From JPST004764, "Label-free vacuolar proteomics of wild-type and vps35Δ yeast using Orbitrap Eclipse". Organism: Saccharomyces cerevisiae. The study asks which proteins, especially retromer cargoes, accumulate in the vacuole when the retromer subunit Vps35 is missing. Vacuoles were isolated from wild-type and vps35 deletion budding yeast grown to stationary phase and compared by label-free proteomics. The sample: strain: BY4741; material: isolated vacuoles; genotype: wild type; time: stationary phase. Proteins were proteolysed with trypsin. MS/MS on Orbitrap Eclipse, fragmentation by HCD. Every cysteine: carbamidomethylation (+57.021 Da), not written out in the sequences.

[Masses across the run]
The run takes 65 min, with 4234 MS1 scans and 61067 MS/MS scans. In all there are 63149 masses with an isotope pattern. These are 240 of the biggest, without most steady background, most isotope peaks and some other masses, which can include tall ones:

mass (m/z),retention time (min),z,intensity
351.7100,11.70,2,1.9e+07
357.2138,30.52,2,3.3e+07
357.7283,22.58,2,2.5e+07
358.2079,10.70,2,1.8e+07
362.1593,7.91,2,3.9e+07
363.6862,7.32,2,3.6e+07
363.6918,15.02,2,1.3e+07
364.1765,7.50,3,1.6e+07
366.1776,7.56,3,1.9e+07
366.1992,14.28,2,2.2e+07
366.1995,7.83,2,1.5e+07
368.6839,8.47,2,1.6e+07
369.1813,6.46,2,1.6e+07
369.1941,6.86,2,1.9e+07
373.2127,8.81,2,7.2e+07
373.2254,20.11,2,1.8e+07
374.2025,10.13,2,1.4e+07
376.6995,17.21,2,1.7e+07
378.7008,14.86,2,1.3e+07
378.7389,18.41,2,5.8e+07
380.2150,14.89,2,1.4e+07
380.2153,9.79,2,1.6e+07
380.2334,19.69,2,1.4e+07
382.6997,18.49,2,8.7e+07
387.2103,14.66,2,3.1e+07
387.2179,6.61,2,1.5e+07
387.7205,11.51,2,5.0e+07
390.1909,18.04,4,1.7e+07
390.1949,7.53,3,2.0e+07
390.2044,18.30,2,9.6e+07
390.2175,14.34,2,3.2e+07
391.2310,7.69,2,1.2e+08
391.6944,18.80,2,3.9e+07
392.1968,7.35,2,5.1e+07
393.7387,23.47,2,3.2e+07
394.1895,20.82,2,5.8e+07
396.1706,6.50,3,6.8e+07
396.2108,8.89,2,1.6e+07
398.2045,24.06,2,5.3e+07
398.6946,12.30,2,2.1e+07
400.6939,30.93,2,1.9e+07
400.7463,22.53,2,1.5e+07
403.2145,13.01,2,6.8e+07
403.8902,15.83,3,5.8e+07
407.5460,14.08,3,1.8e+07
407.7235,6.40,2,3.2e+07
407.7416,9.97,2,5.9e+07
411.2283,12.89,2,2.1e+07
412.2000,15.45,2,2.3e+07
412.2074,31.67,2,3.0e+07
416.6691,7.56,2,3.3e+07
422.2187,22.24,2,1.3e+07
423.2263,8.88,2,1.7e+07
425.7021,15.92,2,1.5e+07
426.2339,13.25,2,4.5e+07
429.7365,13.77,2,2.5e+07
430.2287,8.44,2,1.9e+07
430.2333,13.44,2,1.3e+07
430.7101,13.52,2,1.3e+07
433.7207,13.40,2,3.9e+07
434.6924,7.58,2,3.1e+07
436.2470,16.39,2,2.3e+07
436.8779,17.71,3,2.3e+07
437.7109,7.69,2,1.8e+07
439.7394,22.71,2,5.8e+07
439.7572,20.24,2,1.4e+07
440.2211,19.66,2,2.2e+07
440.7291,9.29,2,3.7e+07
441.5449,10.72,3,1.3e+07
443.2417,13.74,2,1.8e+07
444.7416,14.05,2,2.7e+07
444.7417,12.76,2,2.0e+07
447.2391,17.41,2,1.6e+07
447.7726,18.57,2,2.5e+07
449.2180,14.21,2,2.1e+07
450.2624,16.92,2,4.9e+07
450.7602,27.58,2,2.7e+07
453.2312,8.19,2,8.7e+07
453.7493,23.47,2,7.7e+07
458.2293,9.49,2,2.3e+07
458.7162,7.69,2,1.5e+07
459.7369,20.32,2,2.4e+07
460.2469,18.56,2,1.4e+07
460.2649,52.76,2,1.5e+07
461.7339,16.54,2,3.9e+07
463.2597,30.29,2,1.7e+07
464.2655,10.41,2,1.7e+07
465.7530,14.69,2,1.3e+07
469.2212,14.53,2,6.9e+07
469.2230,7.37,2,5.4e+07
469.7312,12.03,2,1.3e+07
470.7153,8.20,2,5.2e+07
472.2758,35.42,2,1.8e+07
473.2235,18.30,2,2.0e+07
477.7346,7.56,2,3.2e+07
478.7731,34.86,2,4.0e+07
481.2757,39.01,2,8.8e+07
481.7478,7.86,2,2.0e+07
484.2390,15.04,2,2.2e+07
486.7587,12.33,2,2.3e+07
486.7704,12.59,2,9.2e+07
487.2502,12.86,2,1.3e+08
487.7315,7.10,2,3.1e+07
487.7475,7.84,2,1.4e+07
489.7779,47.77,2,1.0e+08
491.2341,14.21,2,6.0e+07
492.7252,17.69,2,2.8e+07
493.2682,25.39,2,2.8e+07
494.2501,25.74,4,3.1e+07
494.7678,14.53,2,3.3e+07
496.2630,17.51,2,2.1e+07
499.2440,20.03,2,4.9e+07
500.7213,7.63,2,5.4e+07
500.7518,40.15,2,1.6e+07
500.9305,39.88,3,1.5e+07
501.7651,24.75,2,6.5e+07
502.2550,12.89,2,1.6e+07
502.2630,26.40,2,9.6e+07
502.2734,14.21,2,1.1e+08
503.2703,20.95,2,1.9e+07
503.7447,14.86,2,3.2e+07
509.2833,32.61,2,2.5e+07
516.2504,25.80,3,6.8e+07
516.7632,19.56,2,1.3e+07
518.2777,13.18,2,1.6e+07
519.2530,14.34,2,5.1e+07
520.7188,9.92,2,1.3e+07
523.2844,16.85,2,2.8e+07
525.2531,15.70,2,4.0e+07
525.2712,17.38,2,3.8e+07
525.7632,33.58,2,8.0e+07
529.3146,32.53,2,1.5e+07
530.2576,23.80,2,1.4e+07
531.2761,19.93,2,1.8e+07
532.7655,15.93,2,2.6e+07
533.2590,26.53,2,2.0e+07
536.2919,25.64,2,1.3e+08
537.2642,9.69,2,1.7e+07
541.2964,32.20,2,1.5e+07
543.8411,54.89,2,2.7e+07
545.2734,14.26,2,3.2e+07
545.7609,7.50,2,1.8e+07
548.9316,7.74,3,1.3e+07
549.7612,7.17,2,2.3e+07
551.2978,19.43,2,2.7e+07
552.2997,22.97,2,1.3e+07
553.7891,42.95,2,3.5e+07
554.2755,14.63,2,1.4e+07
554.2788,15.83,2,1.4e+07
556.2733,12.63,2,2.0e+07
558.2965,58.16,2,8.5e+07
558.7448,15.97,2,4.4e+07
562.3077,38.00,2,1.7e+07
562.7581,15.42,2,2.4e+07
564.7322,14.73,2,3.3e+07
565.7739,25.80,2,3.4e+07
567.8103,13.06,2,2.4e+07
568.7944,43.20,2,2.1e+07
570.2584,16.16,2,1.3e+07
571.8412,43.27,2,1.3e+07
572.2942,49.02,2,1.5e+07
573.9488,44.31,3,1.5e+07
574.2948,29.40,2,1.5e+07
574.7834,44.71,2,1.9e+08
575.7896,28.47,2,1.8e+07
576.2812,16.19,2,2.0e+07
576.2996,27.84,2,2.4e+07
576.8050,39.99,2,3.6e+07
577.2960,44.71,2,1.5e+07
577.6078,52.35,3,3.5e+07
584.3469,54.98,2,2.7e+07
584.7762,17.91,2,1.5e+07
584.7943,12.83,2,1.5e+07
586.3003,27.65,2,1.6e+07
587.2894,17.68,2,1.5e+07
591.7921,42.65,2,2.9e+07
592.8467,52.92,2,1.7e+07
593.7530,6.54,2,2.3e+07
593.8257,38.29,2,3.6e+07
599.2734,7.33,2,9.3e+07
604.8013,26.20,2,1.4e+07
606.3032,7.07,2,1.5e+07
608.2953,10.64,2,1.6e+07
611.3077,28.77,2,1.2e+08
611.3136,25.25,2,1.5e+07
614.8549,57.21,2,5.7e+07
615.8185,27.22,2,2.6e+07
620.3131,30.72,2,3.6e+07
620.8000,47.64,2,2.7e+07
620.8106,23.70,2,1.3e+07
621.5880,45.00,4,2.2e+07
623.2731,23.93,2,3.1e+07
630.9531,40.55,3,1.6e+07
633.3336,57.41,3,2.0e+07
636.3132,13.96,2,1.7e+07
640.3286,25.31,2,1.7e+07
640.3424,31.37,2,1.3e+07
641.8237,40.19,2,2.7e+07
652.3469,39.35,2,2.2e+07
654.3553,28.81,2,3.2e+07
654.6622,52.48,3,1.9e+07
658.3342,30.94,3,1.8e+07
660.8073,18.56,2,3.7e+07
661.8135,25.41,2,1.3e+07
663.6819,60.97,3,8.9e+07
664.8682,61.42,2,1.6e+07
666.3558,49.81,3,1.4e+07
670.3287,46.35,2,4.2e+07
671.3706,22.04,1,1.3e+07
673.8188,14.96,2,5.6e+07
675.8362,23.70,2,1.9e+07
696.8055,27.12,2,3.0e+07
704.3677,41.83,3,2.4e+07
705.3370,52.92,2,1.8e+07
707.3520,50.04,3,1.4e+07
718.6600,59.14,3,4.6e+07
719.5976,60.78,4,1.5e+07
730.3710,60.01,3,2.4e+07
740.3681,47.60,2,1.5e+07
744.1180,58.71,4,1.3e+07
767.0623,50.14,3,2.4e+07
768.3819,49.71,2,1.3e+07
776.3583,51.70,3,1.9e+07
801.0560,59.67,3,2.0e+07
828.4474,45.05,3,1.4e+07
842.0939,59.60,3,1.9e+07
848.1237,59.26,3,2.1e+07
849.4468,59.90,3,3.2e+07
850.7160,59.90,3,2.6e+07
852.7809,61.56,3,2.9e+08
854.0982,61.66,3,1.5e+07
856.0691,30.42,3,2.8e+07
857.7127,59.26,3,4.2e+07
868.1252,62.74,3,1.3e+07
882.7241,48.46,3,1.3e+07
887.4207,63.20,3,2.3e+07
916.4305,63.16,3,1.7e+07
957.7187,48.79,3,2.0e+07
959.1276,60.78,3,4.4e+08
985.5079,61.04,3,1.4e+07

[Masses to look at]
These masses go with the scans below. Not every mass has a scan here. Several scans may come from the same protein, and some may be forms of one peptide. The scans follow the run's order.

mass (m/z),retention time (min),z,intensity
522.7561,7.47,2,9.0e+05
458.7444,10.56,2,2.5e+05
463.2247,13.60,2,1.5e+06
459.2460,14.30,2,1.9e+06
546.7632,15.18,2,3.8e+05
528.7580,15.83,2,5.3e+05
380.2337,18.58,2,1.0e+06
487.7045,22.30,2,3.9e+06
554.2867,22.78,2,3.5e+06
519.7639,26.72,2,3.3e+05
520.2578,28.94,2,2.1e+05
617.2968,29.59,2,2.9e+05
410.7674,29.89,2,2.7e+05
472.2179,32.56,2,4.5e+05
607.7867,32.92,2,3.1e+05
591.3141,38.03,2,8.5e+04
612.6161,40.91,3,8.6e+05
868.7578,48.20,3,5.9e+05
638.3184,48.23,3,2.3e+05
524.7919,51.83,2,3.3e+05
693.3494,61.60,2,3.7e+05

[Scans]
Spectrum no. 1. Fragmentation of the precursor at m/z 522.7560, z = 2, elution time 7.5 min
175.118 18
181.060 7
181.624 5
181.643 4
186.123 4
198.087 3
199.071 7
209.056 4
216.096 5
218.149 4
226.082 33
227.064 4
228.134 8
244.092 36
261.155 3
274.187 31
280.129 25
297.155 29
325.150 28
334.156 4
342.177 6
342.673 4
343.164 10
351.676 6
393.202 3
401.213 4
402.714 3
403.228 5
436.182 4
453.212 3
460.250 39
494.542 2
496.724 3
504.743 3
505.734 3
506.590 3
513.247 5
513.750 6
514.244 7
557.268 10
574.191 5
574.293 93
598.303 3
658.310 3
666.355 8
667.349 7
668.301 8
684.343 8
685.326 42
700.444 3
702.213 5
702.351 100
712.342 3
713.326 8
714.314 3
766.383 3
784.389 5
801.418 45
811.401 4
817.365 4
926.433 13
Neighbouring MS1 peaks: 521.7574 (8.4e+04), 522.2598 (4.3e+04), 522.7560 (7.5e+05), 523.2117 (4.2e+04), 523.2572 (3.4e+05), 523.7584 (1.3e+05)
Identified fragments:
175.118 → y1 +R
274.187 → y2 +V
403.228 → y3 +E
460.250 → y4 +G
574.293 → y5 +N
702.351 → y6 +Q
351.676 → y6++
801.418 → y7 +V
401.213 → y7++
244.092 → b2 +EN
343.164 → b3 +V
557.268 → y5-NH3
684.343 → y6-H2O
685.326 → y6-NH3
342.673 → y6-H2O++
784.389 → y7-NH3
226.082 → b2-H2O
227.064 → b2-NH3
325.150 → b3-H2O
453.212 → b4-H2O
216.096 → a2
513.750 → p-H2O++
514.244 → p-NH3++
228.134 → internal-VQ
342.177 → internal-NVQ
Proposed sequence: ENVQNGEVR, almost certain, 99%

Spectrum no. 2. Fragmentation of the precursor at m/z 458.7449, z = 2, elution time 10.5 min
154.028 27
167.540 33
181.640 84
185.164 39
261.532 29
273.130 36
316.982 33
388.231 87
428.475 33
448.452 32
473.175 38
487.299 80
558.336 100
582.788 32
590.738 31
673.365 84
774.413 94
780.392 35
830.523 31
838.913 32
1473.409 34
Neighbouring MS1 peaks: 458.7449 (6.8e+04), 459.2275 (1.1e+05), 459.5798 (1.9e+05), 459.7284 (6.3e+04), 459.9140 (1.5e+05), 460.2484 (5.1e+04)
Identified fragments:
388.231 → y4
487.299 → y5 +V
558.336 → y6 +A
673.365 → y7 +D
774.413 → y8 +T
Proposed sequence: AATDAVAAAR, almost certain, 99%

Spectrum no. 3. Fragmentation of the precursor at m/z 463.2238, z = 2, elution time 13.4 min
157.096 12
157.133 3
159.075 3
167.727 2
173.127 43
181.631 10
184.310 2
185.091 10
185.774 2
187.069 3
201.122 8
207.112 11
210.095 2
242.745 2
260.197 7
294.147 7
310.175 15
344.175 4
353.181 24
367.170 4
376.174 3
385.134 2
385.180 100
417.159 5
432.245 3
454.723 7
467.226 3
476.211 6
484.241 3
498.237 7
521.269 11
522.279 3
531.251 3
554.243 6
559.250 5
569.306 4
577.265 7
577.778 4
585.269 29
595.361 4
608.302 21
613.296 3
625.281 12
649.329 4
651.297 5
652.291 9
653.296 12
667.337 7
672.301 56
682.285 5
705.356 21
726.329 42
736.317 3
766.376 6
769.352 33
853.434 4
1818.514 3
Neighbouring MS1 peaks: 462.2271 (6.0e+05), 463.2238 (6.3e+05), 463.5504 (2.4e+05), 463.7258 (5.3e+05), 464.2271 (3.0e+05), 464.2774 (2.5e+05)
Identified fragments:
294.147 → y2 +M[Oxidation]K
498.237 → y4 +GF
585.269 → y5 +S
672.301 → y6 +S
769.352 → y7 +P
385.180 → y7++
157.096 → b2 +GV
521.269 → y5-CH4SO
608.302 → y6-CH4SO
705.356 → y7-CH4SO
353.181 → y7-CH4SO++
376.174 → y7-H2O++
467.226 → b6-H2O
476.211 → internal-PSSGF
Proposed sequence: GVPSSGFM[Oxidation]K, almost certain, 99%

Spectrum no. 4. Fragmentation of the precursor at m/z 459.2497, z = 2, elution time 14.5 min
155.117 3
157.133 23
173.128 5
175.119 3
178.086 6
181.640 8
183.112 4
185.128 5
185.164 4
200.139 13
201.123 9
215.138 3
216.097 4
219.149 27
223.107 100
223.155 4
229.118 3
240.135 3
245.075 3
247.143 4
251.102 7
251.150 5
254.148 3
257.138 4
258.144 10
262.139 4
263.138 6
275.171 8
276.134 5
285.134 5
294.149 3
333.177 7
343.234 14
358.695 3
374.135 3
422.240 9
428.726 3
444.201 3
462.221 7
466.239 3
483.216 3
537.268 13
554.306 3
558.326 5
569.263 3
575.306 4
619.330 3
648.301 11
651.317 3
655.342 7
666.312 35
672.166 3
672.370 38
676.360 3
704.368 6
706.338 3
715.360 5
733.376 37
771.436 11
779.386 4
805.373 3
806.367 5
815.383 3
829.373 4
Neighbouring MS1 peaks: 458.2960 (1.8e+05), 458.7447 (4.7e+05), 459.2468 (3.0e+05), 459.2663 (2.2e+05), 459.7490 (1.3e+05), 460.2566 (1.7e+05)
Identified fragments:
262.139 → y2 +DK
333.177 → y3 +A
462.221 → y4 +E
575.306 → y5 +I
676.360 → y6 +T
733.376 → y7 +G
185.128 → b2 +AI
715.360 → y7-H2O
157.133 → a2
Proposed sequence: AIGTIEADK, almost certain, 99%

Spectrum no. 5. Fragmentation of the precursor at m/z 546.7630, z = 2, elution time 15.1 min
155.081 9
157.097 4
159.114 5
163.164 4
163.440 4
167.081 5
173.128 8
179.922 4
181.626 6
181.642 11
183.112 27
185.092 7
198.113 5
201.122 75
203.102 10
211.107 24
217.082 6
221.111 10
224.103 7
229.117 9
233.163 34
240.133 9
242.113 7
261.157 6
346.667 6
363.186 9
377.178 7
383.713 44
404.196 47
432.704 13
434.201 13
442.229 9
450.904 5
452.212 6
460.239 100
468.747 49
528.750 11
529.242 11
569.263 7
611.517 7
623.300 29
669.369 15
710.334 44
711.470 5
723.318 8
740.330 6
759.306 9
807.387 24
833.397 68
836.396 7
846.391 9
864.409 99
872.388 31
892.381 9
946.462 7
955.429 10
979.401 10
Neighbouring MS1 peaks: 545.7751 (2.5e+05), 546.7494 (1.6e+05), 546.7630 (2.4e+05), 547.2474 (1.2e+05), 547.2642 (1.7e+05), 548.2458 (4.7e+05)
Identified fragments:
363.186 → y3 +SEK
460.239 → y4 +P
623.300 → y5 +Y
710.334 → y6 +S
807.387 → y7 +P
404.196 → y7++
864.409 → y8 +G
432.704 → y8++
229.117 → b2 +EV
442.229 → y4-H2O
346.667 → y6-H2O++
846.391 → y8-H2O
211.107 → b2-H2O
452.212 → b5-H2O
201.122 → a2
155.081 → internal-GP
157.097 → internal-VG
167.081 → internal-PS-H2O
185.092 → internal-PS
217.082 → internal-SE
224.103 → internal-GPS-H2O
242.113 → internal-GPS
Proposed sequence: EVGPSYPSEK, almost certain, 99%

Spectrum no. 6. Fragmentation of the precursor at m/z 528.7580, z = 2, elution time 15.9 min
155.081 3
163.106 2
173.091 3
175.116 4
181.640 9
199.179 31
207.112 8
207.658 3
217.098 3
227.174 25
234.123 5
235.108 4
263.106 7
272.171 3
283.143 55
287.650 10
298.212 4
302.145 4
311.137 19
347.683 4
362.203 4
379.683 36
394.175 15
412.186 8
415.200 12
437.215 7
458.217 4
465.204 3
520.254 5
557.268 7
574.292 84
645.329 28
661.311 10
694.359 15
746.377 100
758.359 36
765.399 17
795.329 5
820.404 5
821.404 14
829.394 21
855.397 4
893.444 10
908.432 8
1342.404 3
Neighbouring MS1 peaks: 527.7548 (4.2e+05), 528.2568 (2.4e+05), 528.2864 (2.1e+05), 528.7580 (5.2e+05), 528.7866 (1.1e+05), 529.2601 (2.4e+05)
Identified fragments:
175.116 → y1 +R
574.292 → y5
287.650 → y5++
645.329 → y6 +A
746.377 → y7 +T
893.444 → y8 +F
311.137 → b2 +YF
412.186 → b3 +T
557.268 → y5-NH3
394.175 → b3-H2O
283.143 → a2
155.081 → internal-TA-H2O
173.091 → internal-TA
Proposed sequence: YFTAPSSQR, almost certain, 99%

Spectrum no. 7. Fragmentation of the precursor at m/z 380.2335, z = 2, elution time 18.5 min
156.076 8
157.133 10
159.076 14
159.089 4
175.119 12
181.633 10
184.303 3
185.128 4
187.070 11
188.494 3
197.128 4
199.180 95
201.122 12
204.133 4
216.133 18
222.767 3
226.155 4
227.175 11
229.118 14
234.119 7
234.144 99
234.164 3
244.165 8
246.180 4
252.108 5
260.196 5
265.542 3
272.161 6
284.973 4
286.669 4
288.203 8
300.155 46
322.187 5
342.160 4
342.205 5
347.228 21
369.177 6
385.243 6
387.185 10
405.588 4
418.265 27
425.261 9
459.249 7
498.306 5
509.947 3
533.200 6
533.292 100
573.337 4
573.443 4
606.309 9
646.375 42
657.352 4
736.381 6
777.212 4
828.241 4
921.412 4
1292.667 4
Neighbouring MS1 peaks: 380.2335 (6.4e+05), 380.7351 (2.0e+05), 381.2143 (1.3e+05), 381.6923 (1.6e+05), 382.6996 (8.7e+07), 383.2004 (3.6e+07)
Identified fragments:
234.144 → y2 +SK
347.228 → y3 +I
418.265 → y4 +A
533.292 → y5 +D
646.375 → y6 +I
227.175 → b2 +LI
342.205 → b3 +D
216.133 → y2-H2O
201.122 → y4-NH3++
199.180 → a2
157.133 → internal-AI-CO
159.076 → internal-DA-CO
185.128 → internal-AI
187.070 → internal-DA
229.118 → internal-ID
272.161 → internal-AIS
300.155 → internal-IDA
387.185 → internal-DAIS
Proposed sequence: LIDAISK, highly likely, 90%; alternatively ILDAISK, less likely, 5%

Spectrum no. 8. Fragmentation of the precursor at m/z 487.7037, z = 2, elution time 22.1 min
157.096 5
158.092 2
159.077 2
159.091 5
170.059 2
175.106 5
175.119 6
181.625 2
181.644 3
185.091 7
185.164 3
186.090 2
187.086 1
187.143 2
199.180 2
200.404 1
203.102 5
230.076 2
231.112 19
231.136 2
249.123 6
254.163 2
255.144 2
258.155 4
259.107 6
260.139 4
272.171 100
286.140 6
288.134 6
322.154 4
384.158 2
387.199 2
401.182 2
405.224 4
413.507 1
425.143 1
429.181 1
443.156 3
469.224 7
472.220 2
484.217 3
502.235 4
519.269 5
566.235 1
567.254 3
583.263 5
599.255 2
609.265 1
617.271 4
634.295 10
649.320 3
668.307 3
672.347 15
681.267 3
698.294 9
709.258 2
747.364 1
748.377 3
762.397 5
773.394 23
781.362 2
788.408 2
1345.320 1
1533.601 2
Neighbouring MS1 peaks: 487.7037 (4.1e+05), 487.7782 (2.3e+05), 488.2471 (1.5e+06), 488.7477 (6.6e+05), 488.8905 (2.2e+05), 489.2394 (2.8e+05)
Identified fragments:
175.119 → y1 +R
322.154 → y2 +M[Oxidation]
469.224 → y3 +F
583.263 → y4 +N
698.294 → y5 +D
158.092 → y1-NH3
258.155 → y2-CH4SO
405.224 → y3-CH4SO
519.269 → y4-CH4SO
566.235 → y4-NH3
634.295 → y5-CH4SO
681.267 → y5-NH3
781.362 → y6-CH4SO
259.107 → b2-H2O
249.123 → a2
Proposed sequence: EFDNFM[Oxidation]R, highly likely, 90%

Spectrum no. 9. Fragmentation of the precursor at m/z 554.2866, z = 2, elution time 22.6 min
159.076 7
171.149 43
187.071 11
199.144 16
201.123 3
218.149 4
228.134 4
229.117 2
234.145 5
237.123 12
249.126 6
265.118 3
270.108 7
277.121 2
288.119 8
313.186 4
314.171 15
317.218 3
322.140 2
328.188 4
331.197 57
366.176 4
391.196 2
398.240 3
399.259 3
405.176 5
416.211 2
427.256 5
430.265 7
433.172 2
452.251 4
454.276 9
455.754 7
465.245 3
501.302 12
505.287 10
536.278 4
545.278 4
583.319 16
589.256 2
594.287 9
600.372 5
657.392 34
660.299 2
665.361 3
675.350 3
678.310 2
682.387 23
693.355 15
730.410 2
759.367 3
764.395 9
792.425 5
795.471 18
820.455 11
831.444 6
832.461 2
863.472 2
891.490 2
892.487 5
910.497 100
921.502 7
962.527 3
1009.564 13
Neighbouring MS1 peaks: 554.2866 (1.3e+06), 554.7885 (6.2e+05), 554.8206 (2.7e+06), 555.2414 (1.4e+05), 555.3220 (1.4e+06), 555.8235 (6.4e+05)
Identified fragments:
234.145 → y2 +SK
331.197 → y3 +P
430.265 → y4 +V
501.302 → y5 +A
600.372 → y6 +V
657.392 → y7 +G
820.455 → y8 +Y
921.502 → y9 +T
187.071 → b2 +GE
288.119 → b3 +T
678.310 → b7
313.186 → y3-H2O
314.171 → y3-NH3
452.251 → y9-H2O++
270.108 → b3-H2O
433.172 → b4-H2O
589.256 → b6-H2O
660.299 → b7-H2O
759.367 → b8-H2O
159.076 → a2
545.278 → p-H2O++
228.134 → internal-GVA
322.140 → internal-TYG
391.196 → internal-YGVA
Proposed sequence: GETYGVAVPSK, almost certain, 99%

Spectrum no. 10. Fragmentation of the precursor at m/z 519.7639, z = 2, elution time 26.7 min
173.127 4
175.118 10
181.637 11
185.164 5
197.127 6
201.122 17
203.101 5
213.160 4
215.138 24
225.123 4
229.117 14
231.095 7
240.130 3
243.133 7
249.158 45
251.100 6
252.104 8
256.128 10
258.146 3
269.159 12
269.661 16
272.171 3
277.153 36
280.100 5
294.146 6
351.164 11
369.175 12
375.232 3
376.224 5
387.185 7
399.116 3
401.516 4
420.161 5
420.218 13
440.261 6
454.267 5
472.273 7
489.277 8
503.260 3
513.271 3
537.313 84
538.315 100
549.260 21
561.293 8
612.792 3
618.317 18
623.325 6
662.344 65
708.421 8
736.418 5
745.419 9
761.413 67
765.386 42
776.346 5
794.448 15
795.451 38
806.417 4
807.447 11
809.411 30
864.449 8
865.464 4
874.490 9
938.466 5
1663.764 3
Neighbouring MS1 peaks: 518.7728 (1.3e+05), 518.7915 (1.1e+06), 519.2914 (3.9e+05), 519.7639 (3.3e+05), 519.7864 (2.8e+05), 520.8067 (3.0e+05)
Identified fragments:
175.118 → y1 +R
375.232 → y3 +IS
489.277 → y4 +N
618.317 → y5 +E
765.386 → y6 +F
864.449 → y7 +V
256.128 → b3-H2O
Proposed sequence: SSVFENISR, highly likely, 90%

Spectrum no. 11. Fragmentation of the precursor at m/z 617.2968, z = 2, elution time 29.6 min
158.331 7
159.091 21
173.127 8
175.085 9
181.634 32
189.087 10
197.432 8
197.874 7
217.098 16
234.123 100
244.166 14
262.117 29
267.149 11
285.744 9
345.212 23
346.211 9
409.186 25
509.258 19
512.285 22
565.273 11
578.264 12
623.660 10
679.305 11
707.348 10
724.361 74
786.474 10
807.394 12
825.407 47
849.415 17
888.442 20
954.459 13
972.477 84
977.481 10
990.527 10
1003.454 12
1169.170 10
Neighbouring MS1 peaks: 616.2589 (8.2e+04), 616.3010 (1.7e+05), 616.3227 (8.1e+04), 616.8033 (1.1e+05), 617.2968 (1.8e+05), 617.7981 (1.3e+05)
Identified fragments:
512.285 → y4
724.361 → y6 +PD
825.407 → y7 +T
262.117 → b2 +NF
409.186 → b3 +F
807.394 → y7-H2O
234.123 → a2
Proposed sequence: NFFTPDHLDK, almost certain, 99%

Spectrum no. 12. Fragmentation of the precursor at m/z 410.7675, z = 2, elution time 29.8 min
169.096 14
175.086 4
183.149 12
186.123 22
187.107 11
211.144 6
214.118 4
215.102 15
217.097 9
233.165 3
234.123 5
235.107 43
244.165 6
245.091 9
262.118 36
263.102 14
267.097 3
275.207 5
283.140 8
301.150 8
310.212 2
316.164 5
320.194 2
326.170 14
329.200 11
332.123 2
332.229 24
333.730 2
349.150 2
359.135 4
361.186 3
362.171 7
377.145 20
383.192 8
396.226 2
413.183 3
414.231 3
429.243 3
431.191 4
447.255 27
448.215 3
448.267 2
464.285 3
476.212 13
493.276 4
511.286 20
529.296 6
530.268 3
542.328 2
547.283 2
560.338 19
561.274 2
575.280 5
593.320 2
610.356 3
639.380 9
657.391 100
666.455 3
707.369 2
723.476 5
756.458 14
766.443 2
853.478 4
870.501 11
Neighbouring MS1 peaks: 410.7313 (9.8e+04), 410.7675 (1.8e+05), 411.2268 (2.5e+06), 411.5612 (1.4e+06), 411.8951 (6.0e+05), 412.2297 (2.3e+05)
Identified fragments:
244.165 → y2 +PK
666.455 → y6
333.730 → y6++
723.476 → y7 +G
464.285 → b5
234.123 → b3-H2O
Proposed sequence: PGPLVLPK, about even, 55%

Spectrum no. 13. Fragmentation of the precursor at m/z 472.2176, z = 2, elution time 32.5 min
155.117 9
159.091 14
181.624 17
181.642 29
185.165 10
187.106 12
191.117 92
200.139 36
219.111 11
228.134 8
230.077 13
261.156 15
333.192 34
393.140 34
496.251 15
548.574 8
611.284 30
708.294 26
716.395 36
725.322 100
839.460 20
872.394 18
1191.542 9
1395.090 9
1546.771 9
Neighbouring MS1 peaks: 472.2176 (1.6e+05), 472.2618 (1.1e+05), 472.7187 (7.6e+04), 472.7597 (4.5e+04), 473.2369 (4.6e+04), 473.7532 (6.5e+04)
Identified fragments:
333.192 → y2 +WK
496.251 → y3 +Y
611.284 → y4 +D
725.322 → y5 +N
872.394 → y6 +F
219.111 → b2 +AF
708.294 → y5-NH3
191.117 → a2
230.077 → internal-ND
393.140 → internal-NDY
159.091 → imm(W)
Proposed sequence: AFNDYWK, almost certain, 99%

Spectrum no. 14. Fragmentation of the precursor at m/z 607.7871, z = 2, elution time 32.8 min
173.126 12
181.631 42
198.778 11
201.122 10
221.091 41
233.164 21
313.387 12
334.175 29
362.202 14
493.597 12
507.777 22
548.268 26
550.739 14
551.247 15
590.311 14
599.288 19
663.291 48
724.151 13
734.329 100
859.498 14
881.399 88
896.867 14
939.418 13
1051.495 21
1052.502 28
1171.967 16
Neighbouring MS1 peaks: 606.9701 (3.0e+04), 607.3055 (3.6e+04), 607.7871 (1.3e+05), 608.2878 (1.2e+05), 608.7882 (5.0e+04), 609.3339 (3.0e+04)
Identified fragments:
362.202 → y4
548.268 → y6 +AD
663.291 → y7 +D
734.329 → y8 +A
881.399 → y9 +F
1051.495 → y11 +GL
221.091 → b2 +YG
334.175 → b3 +L
1052.502 → y11 13C
Proposed sequence: YGLFADADGASK, almost certain, 99%

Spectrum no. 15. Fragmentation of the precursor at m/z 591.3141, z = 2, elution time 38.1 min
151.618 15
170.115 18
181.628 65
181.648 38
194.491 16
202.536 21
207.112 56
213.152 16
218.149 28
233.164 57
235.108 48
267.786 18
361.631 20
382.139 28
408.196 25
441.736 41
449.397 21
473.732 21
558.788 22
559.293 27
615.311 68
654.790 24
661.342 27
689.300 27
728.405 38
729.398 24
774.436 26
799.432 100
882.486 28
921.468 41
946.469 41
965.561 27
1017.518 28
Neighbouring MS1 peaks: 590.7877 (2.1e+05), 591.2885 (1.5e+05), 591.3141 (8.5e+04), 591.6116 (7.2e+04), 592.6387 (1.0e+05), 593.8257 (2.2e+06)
Identified fragments:
661.342 → y6
774.436 → y7 +L
921.468 → y8 +M[Oxidation]
408.196 → b3 +FIM[Oxidation]
1017.518 → b9-H2O
233.164 → a2
Proposed sequence: FIM[Oxidation]LGEIQSK, highly likely, 90%

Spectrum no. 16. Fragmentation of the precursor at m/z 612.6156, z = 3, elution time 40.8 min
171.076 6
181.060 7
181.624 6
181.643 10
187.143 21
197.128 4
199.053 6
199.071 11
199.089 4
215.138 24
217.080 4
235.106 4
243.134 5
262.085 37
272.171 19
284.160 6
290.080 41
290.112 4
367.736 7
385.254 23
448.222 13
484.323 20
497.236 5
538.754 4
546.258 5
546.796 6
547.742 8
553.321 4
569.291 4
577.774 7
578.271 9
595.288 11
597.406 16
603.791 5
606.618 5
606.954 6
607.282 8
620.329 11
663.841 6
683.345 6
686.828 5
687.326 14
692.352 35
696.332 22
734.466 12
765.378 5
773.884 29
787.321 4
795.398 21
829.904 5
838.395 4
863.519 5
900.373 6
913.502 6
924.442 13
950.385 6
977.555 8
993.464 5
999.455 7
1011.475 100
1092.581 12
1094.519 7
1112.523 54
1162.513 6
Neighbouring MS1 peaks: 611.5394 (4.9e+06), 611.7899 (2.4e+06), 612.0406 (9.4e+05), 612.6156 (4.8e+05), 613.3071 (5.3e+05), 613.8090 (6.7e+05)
Identified fragments: -
Proposed sequence: not identified
Seems to contain ions of: ITSEVTFWDK/2 at m/z 613.31, with b2 215.138, y3 448.222, y4 595.288, y5 696.332, y6 795.398, y7 924.442, y8 1011.475, y9 1112.523

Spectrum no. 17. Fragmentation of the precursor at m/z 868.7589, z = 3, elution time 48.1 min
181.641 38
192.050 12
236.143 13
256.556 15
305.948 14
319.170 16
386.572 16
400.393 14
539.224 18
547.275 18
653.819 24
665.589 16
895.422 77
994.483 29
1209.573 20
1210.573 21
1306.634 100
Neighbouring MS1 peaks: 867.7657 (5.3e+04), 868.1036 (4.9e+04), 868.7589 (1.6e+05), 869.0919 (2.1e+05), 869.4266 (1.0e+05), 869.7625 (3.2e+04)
Identified fragments:
319.170 → y3 +SGR
547.275 → y5 +ID
895.422 → y8 +GQY
994.483 → y9 +V
1209.573 → y11 +SQ
1306.634 → y12 +P
653.819 → y12++
1210.573 → y11 13C
Proposed sequence: SIGNELVNGNQATPSQVGQYIDSGR, highly likely, 90%

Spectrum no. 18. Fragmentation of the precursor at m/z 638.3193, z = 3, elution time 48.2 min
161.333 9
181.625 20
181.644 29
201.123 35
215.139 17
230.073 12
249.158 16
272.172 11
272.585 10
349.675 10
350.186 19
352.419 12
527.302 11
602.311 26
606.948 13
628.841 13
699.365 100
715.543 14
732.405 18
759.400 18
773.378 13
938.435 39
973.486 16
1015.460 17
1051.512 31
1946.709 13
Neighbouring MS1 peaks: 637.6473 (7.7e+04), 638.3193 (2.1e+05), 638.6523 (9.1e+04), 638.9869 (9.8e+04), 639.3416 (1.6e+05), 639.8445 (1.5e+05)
Identified fragments:
602.311 → y5
699.365 → y6 +P
350.186 → y6++
938.435 → b8
1051.512 → b9 +L
201.123 → a2
Proposed sequence: DIVDHTWALYPPTEQK, highly likely, 90%

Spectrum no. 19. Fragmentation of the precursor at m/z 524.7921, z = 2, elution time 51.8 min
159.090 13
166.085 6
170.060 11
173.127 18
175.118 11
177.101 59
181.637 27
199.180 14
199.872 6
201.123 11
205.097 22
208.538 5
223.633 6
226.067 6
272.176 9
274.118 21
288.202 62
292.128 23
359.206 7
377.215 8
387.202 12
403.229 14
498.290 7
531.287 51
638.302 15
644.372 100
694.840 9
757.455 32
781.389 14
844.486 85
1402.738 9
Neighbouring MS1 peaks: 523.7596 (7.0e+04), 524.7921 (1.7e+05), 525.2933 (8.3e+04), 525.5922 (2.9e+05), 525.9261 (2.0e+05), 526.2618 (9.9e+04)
Identified fragments:
175.118 → y1 +R
288.202 → y2 +L
403.229 → y3 +D
531.287 → y4 +Q
644.372 → y5 +L
757.455 → y6 +L
844.486 → y7 +S
205.097 → b2 +GF
292.128 → b3 +S
274.118 → b3-H2O
387.202 → b4-H2O
177.101 → a2
173.127 → internal-SL-CO
201.123 → internal-SL
Proposed sequence: GFSLLQDLR, almost certain, 99%

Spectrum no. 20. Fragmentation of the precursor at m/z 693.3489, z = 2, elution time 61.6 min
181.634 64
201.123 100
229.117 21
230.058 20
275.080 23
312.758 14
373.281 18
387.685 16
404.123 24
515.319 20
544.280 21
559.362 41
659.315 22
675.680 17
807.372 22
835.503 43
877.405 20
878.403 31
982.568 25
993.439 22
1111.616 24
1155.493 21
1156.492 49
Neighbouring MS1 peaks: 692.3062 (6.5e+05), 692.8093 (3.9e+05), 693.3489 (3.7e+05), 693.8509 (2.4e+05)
Identified fragments:
373.281 → y3 +LLK
559.362 → y4 +W
835.503 → y6 +YL
982.568 → y7 +F
1111.616 → y8 +E
275.080 → b2 +CN
404.123 → b3 +E
Proposed sequence: CNEFYLWLLK, almost certain, 99%

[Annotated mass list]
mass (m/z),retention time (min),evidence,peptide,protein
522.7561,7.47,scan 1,ENVQNGEVR,IMD4
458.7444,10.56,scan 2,AATDAVAAAR,SEC17
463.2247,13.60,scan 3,GVPSSGFM[Oxidation]K,SEC17
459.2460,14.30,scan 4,AIGTIEADK,IMD4
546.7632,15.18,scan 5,EVGPSYPSEK,ADO1
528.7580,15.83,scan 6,YFTAPSSQR,RPL26A
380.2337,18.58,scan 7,LIDAISK,ALG5 (or a close relative)
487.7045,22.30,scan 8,EFDNFM[Oxidation]R,SEC17
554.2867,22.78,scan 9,GETYGVAVPSK,SCW4
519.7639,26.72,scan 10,SSVFENISR,SYG1
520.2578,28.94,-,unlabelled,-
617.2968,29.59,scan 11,NFFTPDHLDK,ADO1
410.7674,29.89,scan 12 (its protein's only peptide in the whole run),PGPLVLPK (uncertain),"SAK1, if the peptide is right (rests on one peptide)"
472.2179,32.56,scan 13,AFNDYWK,SCW4
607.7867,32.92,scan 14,YGLFADADGASK,ALG5
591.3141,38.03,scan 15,FIM[Oxidation]LGEIQSK,SYG1
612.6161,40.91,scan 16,unlabelled,-
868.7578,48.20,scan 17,SIGNELVNGNQATPSQVGQYIDSGR,SCW4
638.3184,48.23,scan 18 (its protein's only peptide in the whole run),DIVDHTWALYPPTEQK,ALY2 (rests on one peptide)
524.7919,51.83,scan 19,GFSLLQDLR,SYG1
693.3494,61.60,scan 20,CNEFYLWLLK,SYG1

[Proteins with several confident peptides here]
- Scans 1 and 4: 2 peptides of Inosine-5'-monophosphate dehydrogenase 4 (IMD4, P50094). These scans cover residues 254-262 and 490-498 of its 524 residues.
- Scans 2, 3 and 8: 3 peptides of Alpha-soluble NSF attachment protein (SEC17, P32602). These scans cover residues 15-23, 211-220 and 262-268 of its 292 residues.
- Scans 5 and 11: 2 peptides of Adenosine kinase (ADO1, P47143). These scans cover residues 140-149 and 326-335 of its 340 residues.
- Scans 7 and 14: 2 peptides of Dolichyl-phosphate beta-glucosyltransferase (ALG5, P40350). These scans cover residues 165-176 and 183-189 of its 334 residues. 1 of the peptides could also come from a close relative.
- Scans 9, 13 and 17: 3 peptides of Probable family 17 glucosidase SCW4 (SCW4, P53334). These scans cover residues 223-247, 330-340 and 363-369 of its 386 residues.
- Scans 10, 15, 19 and 20: 4 peptides of Protein SYG1 (SYG1, P40528). These scans cover residues 108-117, 219-227, 470-479 and 859-867 of its 902 residues.